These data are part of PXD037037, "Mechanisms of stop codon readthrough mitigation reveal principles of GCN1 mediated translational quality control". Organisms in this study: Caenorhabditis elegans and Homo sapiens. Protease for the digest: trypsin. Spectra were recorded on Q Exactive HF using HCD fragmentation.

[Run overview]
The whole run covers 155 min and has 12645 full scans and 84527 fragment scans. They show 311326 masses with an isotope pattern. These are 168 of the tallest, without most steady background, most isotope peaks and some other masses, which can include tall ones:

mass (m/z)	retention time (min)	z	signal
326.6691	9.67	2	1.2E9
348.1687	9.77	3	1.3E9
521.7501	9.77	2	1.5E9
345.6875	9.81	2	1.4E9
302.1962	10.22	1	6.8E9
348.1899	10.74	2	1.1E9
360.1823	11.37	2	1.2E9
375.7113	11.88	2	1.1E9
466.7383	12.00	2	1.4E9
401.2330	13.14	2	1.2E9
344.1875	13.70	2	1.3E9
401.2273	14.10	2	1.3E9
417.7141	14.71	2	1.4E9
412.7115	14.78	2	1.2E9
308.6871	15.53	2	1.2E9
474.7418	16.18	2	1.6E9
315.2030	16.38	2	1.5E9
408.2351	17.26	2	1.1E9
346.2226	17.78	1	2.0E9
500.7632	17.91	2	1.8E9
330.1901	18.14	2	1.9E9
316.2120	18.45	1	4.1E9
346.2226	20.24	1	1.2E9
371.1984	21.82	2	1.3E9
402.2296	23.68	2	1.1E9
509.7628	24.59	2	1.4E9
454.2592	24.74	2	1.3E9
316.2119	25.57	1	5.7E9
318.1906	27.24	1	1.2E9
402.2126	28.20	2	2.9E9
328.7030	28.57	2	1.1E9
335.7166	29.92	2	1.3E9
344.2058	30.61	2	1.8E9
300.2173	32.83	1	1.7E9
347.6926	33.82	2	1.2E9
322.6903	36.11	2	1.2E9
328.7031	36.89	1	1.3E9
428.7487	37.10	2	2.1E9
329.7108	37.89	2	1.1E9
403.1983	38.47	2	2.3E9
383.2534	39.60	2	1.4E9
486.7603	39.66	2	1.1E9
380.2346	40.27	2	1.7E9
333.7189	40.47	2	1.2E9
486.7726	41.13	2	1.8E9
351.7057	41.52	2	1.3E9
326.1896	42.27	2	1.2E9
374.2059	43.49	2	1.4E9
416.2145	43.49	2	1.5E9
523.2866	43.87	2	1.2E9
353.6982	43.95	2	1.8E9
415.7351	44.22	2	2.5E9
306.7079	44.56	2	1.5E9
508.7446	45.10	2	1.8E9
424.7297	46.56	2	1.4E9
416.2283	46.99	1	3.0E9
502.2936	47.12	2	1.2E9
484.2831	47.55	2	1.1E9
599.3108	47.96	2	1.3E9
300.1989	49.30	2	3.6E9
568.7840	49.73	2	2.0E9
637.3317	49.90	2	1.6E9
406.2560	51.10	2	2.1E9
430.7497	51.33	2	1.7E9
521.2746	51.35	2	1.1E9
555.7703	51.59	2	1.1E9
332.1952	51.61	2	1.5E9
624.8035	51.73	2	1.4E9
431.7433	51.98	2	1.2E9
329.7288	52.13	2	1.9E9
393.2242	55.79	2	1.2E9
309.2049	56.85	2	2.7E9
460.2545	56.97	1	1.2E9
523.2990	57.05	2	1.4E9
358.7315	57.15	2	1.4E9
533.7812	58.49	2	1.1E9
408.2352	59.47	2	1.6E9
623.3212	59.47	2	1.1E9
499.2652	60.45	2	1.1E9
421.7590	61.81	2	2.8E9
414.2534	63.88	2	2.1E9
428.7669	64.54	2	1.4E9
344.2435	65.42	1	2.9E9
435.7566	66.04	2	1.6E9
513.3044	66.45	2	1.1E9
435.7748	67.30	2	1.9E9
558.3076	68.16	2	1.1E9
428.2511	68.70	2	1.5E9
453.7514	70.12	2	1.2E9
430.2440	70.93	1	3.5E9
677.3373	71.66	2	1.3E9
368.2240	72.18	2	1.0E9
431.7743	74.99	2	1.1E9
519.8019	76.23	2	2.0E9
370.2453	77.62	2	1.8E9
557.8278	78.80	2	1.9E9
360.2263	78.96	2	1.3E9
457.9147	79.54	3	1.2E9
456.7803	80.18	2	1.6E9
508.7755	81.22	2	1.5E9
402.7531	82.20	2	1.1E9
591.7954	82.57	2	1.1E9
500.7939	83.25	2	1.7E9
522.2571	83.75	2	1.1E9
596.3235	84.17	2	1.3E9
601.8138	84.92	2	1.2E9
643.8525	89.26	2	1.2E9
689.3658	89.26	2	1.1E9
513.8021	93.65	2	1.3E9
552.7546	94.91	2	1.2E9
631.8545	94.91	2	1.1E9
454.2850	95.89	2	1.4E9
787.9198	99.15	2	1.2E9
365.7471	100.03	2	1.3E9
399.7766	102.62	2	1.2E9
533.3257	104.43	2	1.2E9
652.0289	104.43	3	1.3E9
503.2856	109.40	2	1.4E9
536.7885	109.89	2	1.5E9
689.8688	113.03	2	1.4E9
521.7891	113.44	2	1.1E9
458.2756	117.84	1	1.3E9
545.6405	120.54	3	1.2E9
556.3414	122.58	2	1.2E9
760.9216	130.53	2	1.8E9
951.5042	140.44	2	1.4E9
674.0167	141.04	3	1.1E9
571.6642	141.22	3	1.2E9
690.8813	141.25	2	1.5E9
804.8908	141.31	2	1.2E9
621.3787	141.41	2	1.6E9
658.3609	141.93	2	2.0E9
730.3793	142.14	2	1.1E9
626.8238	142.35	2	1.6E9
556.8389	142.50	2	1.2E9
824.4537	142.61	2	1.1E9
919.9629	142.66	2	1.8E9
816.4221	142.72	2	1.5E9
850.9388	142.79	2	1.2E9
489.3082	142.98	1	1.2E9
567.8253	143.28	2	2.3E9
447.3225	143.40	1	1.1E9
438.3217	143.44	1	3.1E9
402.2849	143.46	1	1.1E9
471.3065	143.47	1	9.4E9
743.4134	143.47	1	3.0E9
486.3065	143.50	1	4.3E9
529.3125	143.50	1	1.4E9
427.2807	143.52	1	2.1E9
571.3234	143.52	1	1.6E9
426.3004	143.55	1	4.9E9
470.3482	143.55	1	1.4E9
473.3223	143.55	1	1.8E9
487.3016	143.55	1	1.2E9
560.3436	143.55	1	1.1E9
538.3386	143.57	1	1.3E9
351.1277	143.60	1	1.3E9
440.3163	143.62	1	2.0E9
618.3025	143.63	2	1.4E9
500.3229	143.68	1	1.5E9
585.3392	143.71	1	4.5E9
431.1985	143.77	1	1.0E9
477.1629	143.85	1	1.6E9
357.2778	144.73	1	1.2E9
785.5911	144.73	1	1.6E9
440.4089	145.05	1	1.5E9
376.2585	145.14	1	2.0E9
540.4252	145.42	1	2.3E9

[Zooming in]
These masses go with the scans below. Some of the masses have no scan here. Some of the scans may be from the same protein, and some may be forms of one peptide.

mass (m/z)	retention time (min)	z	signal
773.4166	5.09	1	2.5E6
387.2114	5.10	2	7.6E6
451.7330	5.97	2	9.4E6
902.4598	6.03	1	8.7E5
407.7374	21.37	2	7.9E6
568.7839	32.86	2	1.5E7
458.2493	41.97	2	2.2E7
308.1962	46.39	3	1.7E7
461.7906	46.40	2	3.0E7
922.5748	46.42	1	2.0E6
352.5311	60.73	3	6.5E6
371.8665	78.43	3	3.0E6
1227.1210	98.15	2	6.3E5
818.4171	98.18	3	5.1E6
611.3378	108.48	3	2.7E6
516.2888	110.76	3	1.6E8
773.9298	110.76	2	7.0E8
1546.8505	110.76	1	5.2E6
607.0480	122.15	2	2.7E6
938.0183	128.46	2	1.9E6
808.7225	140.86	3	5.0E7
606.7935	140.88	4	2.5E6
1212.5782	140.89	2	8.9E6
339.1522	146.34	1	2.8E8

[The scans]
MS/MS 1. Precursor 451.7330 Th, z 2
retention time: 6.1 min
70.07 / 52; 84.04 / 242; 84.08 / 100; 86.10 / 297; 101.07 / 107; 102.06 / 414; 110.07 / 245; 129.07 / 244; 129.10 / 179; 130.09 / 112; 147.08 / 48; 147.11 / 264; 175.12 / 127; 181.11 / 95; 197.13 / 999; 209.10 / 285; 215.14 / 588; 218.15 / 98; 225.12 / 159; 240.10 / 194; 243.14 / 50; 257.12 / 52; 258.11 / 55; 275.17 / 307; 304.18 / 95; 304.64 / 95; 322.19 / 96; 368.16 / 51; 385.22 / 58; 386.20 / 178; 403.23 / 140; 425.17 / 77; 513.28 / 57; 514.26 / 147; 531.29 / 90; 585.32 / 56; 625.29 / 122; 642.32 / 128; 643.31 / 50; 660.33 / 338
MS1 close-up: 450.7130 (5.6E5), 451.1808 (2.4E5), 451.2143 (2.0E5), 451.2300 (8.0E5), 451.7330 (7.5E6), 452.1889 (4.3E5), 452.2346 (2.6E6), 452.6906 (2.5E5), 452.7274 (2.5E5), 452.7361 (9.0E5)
Matches:
1) EIEQQGAK, probability 0.99
From: T-complex protein 1 subunit gamma (cct-3, Q9N4J8)
Identified fragments: 215.14: a2; 102.06: a1; 660.33: y6; 275.17: y3; 86.10: imm L/I; 147.11: y1; 129.07: internal GA; 84.04: imm E-H2O; 240.10: internal EQ-H2O; 129.10: y1-H2O; 386.20: y4-NH3; 225.12: b2-H2O; 514.26: y5-NH3; 403.23: y4; 642.32: y6-H2O; 130.09: y1-NH3; 101.07: imm Q; 84.08: imm K-NH3; 218.15: y2; 531.29: y5; 385.22: y4-H2O; 258.11: internal EQ; 257.12: internal QQ; 243.14: b2; 643.31: y6-NH3

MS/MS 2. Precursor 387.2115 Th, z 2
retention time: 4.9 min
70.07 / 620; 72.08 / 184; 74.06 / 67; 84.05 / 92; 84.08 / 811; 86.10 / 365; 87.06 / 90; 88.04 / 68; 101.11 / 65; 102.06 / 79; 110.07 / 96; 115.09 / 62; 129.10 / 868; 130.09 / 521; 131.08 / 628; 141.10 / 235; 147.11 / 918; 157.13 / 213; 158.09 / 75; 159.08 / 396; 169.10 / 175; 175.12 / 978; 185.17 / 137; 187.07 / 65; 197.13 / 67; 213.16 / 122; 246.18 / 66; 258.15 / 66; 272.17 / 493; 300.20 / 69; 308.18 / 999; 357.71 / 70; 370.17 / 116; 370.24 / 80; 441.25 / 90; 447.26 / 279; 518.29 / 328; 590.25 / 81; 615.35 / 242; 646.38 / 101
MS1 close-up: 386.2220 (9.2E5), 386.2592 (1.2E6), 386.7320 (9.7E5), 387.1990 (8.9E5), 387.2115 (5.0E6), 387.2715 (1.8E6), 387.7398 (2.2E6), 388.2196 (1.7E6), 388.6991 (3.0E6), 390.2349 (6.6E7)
Matches:
1) SAPASGGVK, probability 0.98
From: Histone H3 (his-2, P08898)
Identified fragments: 308.18: y7²⁺; 147.11: y1; 129.10: y1-H2O; 84.08: imm K-NH3; 131.08: a2; 70.07: imm P; 130.09: y1-NH3; 159.08: b2; 518.29: y6; 447.26: y5; 615.35: y7; 141.10: internal AP-CO; 72.08: imm V; 169.10: internal AP; 370.17: internal PASGG; 246.18: y2; 101.11: imm K

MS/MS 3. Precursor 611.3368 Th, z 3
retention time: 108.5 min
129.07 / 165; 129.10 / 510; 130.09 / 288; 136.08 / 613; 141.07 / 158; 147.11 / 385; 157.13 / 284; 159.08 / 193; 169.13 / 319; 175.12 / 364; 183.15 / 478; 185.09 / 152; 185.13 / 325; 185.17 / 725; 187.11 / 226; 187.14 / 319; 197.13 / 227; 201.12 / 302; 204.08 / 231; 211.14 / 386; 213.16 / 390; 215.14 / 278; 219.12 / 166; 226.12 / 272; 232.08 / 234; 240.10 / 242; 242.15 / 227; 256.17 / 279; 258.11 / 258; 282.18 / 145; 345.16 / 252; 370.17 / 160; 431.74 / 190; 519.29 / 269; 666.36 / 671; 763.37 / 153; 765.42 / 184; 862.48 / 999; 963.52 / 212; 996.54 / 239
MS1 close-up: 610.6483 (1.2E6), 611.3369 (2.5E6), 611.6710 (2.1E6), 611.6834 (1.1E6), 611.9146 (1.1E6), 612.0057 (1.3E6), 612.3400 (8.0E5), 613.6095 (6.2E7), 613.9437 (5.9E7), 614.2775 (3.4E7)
Matches:
1) VLEQLTGQTPVFSK[+58.0055]AR, probability 0.40
From: Large ribosomal subunit protein uL5A (rpl-11.1, Q94300) (or a close relative), if the peptide is right
Identified fragments: 862.48: y7; 185.17: a2; 666.36: y5; 213.16: b2; 175.12: y1; 519.29: y4; 963.52: y8; 431.74: y7²⁺; 765.42: y6

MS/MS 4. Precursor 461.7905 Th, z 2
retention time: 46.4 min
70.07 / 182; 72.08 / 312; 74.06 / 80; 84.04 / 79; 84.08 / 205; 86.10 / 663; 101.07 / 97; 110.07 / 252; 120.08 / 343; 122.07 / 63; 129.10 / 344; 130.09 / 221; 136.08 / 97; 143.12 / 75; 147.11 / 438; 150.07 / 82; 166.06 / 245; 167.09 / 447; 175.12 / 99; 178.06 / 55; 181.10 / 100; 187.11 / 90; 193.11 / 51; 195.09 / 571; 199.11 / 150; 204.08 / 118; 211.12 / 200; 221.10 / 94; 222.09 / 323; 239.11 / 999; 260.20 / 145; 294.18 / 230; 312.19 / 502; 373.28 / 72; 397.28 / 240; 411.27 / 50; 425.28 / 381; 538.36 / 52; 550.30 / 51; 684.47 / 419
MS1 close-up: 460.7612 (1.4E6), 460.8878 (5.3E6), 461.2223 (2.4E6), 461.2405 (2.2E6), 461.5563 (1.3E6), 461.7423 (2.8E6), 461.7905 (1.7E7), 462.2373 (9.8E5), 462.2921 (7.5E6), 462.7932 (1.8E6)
Matches:
1) THPTLIIK, probability 0.99
From: T-complex protein 1 subunit gamma (cct-3, Q9N4J8)
Identified fragments: 239.11: b2; 86.10: imm L/I; 312.19: internal PTL; 147.11: y1; 684.47: y6; 425.28: internal PTLI; 129.10: y1-H2O; 110.07: imm H; 294.18: internal PTL-H2O; 130.09: y1-NH3; 84.08: imm K-NH3; 211.12: a2; 70.07: imm P; 199.11: internal PT; 260.20: y2; 181.10: internal PT-H2O; 221.10: b2-H2O; 74.06: a1; 373.28: y3; 538.36: internal PTLII; 550.30: b5; 411.27: y7²⁺

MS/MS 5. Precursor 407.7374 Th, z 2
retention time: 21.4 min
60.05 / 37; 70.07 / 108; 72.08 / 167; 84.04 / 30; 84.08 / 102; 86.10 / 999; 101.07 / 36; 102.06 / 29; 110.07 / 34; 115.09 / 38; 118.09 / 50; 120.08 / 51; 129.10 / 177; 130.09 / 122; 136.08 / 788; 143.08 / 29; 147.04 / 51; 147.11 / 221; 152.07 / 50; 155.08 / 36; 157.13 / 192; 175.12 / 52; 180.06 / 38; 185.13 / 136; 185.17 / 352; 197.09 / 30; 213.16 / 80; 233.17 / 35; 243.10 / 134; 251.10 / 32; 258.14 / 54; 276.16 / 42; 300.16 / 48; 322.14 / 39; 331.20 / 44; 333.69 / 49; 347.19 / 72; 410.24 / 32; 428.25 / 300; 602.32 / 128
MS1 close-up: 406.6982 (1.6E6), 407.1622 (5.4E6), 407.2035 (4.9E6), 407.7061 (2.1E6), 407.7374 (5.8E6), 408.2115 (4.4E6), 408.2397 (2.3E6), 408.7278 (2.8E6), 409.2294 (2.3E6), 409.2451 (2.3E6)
Matches:
1) LVSSPPSK, probability 0.98
From: Embryonic developmental protein tofu-6 (tofu-6, Q09293)
Identified fragments: 86.10: imm L/I; 185.17: a2; 428.25: y4; 147.11: y1; 129.10: y1-H2O; 72.08: imm V; 602.32: y6; 130.09: y1-NH3; 70.07: imm P; 84.08: imm K-NH3; 213.16: b2; 258.14: y5²⁺; 331.20: y3; 60.05: imm S; 410.24: y4-H2O

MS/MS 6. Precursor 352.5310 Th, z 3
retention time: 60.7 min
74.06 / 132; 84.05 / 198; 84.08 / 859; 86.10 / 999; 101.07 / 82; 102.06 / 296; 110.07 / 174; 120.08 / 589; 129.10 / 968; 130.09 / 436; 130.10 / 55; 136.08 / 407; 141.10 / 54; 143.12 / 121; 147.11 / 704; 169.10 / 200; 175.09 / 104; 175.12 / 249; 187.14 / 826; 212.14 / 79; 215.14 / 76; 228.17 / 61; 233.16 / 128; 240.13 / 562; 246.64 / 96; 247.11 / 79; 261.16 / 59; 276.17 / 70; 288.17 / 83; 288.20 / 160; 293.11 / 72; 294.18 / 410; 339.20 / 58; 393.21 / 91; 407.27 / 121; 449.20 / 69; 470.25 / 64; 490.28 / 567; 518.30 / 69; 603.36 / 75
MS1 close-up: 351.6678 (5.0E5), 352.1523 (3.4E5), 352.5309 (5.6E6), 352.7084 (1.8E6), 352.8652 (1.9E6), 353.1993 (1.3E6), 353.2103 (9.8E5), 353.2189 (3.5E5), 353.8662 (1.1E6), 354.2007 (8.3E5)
Matches:
1) VKEYELFK, probability 0.99
From: Large ribosomal subunit protein uL5A (rpl-11.1, Q94300)
Identified fragments: 86.10: imm L/I; 129.10: y1-H2O; 84.08: imm K-NH3; 147.11: y1; 120.08: imm F; 130.09: y1-NH3; 294.18: y2; 136.08: imm Y; 102.06: imm E; 84.05: imm E-H2O; 74.06: y1²⁺; 407.27: y3; 276.17: y2-H2O; 518.30: y4-H2O; 470.25: y7-NH3²⁺; 228.17: b2; 339.20: b3-H2O; 130.10: y1-H2O+i

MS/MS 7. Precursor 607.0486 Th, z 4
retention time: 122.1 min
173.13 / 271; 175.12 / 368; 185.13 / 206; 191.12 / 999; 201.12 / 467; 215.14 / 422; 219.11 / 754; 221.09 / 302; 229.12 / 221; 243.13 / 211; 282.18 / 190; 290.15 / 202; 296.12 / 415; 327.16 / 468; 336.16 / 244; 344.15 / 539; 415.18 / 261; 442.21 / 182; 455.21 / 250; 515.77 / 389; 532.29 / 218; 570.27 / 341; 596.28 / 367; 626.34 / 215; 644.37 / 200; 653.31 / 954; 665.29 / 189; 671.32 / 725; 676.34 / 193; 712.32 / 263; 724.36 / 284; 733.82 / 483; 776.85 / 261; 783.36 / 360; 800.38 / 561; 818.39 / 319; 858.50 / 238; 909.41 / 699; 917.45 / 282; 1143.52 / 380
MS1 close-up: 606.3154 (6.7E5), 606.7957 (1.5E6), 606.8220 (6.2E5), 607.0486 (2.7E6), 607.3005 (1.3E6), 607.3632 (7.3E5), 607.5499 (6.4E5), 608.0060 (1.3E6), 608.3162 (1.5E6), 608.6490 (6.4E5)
Matches:
1) FAAIDDLIVHDAPHPTDGYSNR isolated at M+1, probability 0.90
From: RING-type E3 ubiquitin transferase (CELE_H05L14.2, A0A1T5HUI7)
Identified fragments: 191.12: a2; 219.11: b2; 909.41: y8; 344.15: internal IDD; 733.82: y13²⁺; 1143.52: y10; 175.12: y1; 596.28: y5; 783.36: y14²⁺; 415.18: internal AIDD; 455.21: y8²⁺; 290.15: b3; 665.29: y12²⁺

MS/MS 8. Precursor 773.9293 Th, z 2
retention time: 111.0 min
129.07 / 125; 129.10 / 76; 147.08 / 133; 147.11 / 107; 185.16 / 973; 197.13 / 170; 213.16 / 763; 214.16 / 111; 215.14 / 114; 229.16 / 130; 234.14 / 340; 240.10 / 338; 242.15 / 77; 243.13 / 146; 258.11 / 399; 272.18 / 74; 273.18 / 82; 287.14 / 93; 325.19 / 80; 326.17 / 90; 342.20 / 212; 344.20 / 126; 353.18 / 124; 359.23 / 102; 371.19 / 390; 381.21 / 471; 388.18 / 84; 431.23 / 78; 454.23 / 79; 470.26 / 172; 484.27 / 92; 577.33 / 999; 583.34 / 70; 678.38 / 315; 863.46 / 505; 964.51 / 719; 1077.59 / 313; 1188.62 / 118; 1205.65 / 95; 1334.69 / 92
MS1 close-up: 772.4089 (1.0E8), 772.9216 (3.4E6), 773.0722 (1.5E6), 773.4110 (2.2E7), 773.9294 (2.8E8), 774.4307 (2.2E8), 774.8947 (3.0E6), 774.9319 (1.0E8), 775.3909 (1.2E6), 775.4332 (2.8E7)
Matches:
1) VLEQLTGQTPVFSK, probability 0.99
From: Large ribosomal subunit protein uL5A (rpl-11.1, Q94300) (or a close relative)
Identified fragments: 577.33: y5; 185.16: a2; 213.16: b2; 964.51: y9; 863.46: y8; 381.21: y3; 258.11: internal EQ; 371.19: internal LEQ; 234.14: y2; 240.10: internal EQ-H2O; 678.38: y6; 1077.59: y10; 342.20: b3; 470.26: b4; 197.13: internal PV; 243.13: internal LE; 344.20: internal PVF; 353.18: internal LEQ-H2O; 1188.62: y11-NH3; 215.14: internal LT; 214.16: internal QL-CO; 147.11: y1; 1205.65: y11; 287.14: internal TGQ; 1334.69: y12; 484.27: internal LEQL; 388.18: internal TGQT; 431.23: internal PVFS; 242.15: internal QL; 129.10: y1-H2O; 583.34: b5

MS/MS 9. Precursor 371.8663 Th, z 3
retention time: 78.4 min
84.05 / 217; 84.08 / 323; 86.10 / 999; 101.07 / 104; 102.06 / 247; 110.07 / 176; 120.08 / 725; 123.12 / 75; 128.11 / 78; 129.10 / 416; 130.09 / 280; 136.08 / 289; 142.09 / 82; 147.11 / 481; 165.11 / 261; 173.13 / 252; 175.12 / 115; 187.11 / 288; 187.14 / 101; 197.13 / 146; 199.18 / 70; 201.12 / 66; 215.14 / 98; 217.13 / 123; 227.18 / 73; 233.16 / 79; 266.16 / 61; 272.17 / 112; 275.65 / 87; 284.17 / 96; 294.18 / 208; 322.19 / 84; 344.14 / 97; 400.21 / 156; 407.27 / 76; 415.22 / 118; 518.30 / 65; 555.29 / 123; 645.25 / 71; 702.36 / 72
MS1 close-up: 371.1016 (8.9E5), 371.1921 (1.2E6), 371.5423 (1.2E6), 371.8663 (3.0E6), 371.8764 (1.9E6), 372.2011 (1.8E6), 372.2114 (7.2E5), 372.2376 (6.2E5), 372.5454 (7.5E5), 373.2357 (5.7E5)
Compared with scan 6, this peptide measures about 58.01 Da heavier. Recurring here: scan 6's y1, y2 and y3.
Matches:
1) VK[+58.0055]EYELFK, probability 0.70
From: Large ribosomal subunit protein uL5A (rpl-11.1, Q94300), if the peptide is right
Identified fragments: 86.10: imm L/I; 120.08: imm F; 147.11: y1; 129.10: y1-H2O; 84.08: imm K-NH3; 136.08: imm Y; 130.09: y1-NH3; 102.06: imm E; 84.05: imm E-H2O; 294.18: y2; 415.22: b3; 407.27: y3; 518.30: y4-H2O

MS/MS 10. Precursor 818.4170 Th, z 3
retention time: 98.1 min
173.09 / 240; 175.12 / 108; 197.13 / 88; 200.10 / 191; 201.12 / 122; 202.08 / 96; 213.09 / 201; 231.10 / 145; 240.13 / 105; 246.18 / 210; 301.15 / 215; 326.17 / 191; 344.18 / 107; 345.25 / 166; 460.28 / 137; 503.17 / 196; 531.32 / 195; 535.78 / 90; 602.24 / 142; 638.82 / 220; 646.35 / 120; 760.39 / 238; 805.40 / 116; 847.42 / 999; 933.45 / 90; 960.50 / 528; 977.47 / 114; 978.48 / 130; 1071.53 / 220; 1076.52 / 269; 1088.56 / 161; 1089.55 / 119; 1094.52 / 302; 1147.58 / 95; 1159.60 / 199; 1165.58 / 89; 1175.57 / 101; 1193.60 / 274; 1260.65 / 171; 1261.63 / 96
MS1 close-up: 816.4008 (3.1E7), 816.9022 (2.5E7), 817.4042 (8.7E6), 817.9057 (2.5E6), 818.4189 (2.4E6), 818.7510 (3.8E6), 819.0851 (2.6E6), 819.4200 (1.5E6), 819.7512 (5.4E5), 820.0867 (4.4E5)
Matches:
1) ETLLQHNNSGVTAQISNDADVVK, probability 0.99
From: Embryonic developmental protein tofu-6 (tofu-6, Q09293)
Identified fragments: 847.42: y8; 960.50: y9; 1094.52: b10; 1193.60: b11; 1076.52: b10-H2O; 173.09: internal TA; 760.39: y7; 1071.53: y10-NH3; 638.82: b12-H2O²⁺; 301.15: internal TAQ; 246.18: y2; 213.09: b2-H2O; 1159.60: y11; 531.32: y5; 326.17: b3-H2O; 200.10: internal AQ; 1260.65: y12; 345.25: y3; 1088.56: y10; 231.10: b2; 460.28: y4; 201.12: internal VT; 646.35: y6; 344.18: b3; 1175.57: b11-H2O; 202.08: internal NS; 933.45: b8-NH3; 535.78: y10-H2O²⁺

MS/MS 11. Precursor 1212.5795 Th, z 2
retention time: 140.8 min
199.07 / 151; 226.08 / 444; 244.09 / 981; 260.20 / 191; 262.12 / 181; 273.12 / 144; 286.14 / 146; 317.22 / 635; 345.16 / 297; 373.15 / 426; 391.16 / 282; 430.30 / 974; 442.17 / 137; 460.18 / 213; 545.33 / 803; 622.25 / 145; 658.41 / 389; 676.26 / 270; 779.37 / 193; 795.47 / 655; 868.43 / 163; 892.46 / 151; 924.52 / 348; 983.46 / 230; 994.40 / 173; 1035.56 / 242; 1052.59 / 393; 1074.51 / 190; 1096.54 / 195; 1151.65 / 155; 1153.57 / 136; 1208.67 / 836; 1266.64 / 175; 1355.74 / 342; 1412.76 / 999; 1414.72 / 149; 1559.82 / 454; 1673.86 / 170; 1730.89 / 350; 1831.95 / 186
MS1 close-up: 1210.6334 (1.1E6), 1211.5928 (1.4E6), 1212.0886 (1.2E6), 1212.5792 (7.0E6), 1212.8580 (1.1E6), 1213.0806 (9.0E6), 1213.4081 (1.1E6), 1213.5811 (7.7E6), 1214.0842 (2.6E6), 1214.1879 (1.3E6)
Matches:
1) ENFSDTGNFGFGVQEHIDLGIK, probability 0.99
From: Large ribosomal subunit protein uL5A (rpl-11.1, Q94300) (or a close relative)
Identified fragments: 1412.76: y13; 244.09: b2; 430.30: y4; 1208.67: y11; 545.33: y5; 795.47: y7; 317.22: y3; 1559.82: y14; 226.08: b2-H2O; 373.15: b3-H2O; 1052.59: y9; 658.41: y6; 1730.89: y16; 924.52: y8; 1355.74: y12; 391.16: b3; 676.26: b6-H2O; 460.18: b4-H2O; 260.20: y2; 1831.95: y17; 262.12: internal NF; 994.40: b9-H2O; 1673.86: y15; 1151.65: y10; 286.14: internal DLG; 273.12: internal TGN

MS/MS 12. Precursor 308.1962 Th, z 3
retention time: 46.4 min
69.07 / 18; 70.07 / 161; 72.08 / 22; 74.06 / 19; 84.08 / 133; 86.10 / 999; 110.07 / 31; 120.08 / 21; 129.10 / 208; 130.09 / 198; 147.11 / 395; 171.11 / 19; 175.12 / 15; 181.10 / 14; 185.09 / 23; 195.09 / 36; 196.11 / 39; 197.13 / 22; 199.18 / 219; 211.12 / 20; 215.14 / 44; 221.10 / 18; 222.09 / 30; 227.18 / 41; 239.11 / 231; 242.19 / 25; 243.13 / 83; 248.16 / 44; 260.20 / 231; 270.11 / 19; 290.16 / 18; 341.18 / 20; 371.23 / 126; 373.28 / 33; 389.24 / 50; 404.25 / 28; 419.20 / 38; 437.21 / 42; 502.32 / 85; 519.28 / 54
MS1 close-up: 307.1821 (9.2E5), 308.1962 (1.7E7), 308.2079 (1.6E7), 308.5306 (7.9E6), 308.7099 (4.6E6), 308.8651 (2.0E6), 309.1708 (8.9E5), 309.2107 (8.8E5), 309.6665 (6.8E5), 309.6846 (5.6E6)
The same neutral mass as scan 4, in a different charge state and at about the same time. Shared peaks include scan 4's b2, y1, y2 and y3.
Matches:
1) THPTLIIK, probability 0.98
From: T-complex protein 1 subunit gamma (cct-3, Q9N4J8)
Identified fragments: 86.10: imm L/I; 147.11: y1; 260.20: y2; 239.11: b2; 199.18: internal LI-CO; 129.10: y1-H2O; 130.09: y1-NH3; 70.07: imm P; 84.08: imm K-NH3; 215.14: internal TL; 437.21: b4; 227.18: internal LI; 419.20: b4-H2O; 373.28: y3; 110.07: imm H; 242.19: y2-H2O; 197.13: internal TL-H2O; 211.12: a2; 74.06: y1²⁺; 221.10: b2-H2O

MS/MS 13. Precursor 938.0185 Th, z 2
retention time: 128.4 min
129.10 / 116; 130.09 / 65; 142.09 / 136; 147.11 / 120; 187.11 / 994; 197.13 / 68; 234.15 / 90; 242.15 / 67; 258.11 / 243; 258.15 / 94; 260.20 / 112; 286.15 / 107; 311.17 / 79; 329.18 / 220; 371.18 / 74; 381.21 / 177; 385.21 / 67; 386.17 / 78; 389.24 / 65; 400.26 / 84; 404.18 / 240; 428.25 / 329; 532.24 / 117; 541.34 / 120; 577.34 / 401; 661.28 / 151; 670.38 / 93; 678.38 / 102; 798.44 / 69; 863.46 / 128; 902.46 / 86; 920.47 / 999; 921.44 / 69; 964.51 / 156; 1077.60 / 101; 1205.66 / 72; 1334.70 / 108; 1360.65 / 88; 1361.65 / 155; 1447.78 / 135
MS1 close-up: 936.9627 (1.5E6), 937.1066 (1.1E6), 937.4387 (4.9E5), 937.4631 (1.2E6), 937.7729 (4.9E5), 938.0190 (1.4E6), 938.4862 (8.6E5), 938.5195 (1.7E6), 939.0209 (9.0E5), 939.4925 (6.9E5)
Against scan 8, this peptide measures about 328.18 Da heavier. Recurring here: that scan's y3, y5, y6, y8, y9, y10, y11 and y12. Shifted by that mass: that scan's b2 to 541.34 (b5 here), b3 to 670.38 (b6 here), b4 to 798.44 (b7 here).
Matches:
1) AAK[+58.0055]VLEQLTGQTPVFSK, probability 0.70
From: Large ribosomal subunit protein uL5A (rpl-11.1, Q94300) (or a close relative), if the peptide is right
Identified fragments: 577.34: y5; 428.25: b4; 329.18: b3; 381.21: y3; 964.51: y9; 1447.78: y13; 863.46: y8; 541.34: b5; 147.11: y1; 129.10: y1-H2O; 1334.70: y12; 678.38: y6; 1077.60: y10; 670.38: b6; 234.15: y2; 400.26: a4; 311.17: b3-H2O; 1205.66: y11; 798.44: b7; 130.09: y1-NH3

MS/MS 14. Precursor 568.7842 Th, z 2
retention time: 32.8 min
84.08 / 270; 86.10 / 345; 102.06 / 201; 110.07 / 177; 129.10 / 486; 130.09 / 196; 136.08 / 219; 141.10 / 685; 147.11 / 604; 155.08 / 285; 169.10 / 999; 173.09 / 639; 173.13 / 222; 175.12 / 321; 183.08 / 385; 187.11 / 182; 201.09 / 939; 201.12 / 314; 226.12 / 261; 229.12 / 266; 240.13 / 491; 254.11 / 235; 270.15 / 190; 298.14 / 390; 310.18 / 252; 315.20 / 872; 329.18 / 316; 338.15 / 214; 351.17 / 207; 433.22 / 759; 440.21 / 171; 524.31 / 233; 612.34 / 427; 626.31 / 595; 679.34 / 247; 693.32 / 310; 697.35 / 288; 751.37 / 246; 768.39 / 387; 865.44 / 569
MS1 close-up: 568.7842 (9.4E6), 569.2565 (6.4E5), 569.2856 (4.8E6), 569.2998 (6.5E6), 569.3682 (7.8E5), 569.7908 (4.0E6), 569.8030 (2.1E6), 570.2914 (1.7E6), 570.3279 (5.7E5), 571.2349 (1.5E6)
Matches:
1) VETLSSASADR isolated at M+1, probability 0.35
2) LSGAGMESKEK, probability 0.25
From: Serine/threonine-protein kinase/endoribonuclease ire-1 (ire-1, Q09499), if the peptide is right
Identified fragments (top candidate): 86.10: imm L/I; 175.12: y1; 201.12: a2; 693.32: y7; 229.12: b2; 102.06: imm E

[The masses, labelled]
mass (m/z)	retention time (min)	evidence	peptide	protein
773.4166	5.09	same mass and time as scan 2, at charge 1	SAPASGGVK	his-2
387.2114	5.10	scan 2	SAPASGGVK	his-2
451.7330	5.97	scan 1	EIEQQGAK	cct-3
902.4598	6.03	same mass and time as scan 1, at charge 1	EIEQQGAK	cct-3
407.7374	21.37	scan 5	LVSSPPSK	tofu-6
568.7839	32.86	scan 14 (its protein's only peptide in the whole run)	VETLSSASADR isolated at M+1 (only a guess)	ire-1, if the peptide is right (rests on one peptide)
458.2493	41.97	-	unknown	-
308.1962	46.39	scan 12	THPTLIIK	cct-3
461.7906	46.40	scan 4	THPTLIIK	cct-3
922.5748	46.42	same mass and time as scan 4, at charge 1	THPTLIIK	cct-3
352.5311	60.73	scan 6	VKEYELFK	rpl-11.1
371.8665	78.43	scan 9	VK[+58.0055]EYELFK (uncertain)	rpl-11.1, if the peptide is right
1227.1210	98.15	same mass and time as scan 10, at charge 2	ETLLQHNNSGVTAQISNDADVVK	tofu-6
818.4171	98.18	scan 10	ETLLQHNNSGVTAQISNDADVVK	tofu-6
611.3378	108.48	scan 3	VLEQLTGQTPVFSK[+58.0055]AR (only a guess)	rpl-11.1 (or a close relative), if the peptide is right
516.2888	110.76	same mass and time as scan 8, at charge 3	VLEQLTGQTPVFSK	rpl-11.1 (or a close relative)
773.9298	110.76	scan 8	VLEQLTGQTPVFSK	rpl-11.1 (or a close relative)
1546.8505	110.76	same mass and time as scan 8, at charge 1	VLEQLTGQTPVFSK	rpl-11.1 (or a close relative)
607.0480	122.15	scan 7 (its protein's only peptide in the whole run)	FAAIDDLIVHDAPHPTDGYSNR isolated at M+1	RING-type E3 ubiquitin transferase (A0A1T5HUI7) (rests on one peptide)
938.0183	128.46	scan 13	AAK[+58.0055]VLEQLTGQTPVFSK (uncertain)	rpl-11.1 (or a close relative), if the peptide is right
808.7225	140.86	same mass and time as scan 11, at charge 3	ENFSDTGNFGFGVQEHIDLGIK	rpl-11.1 (or a close relative)
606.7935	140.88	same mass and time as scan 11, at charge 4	ENFSDTGNFGFGVQEHIDLGIK	rpl-11.1 (or a close relative)
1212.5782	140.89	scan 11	ENFSDTGNFGFGVQEHIDLGIK	rpl-11.1 (or a close relative)
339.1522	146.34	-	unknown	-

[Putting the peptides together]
- Scans 1, 4 and 12: 2 peptides of T-complex protein 1 subunit gamma (cct-3, Q9N4J8). These scans cover residues 119-126 and 423-430 of its 543 residues.
- Scans 5 and 10: 2 peptides of Embryonic developmental protein tofu-6 (tofu-6, Q09293). These scans cover residues 108-115 and 327-349 of its 367 residues.
- Scans 6, 8 and 11: 3 peptides of Large ribosomal subunit protein uL5A (rpl-11.1, Q94300). These scans cover residues 46-59 and 96-125 of its 196 residues. 2 of the peptides could also come from a close relative. Scans 3, 9 and 13 may belong here too.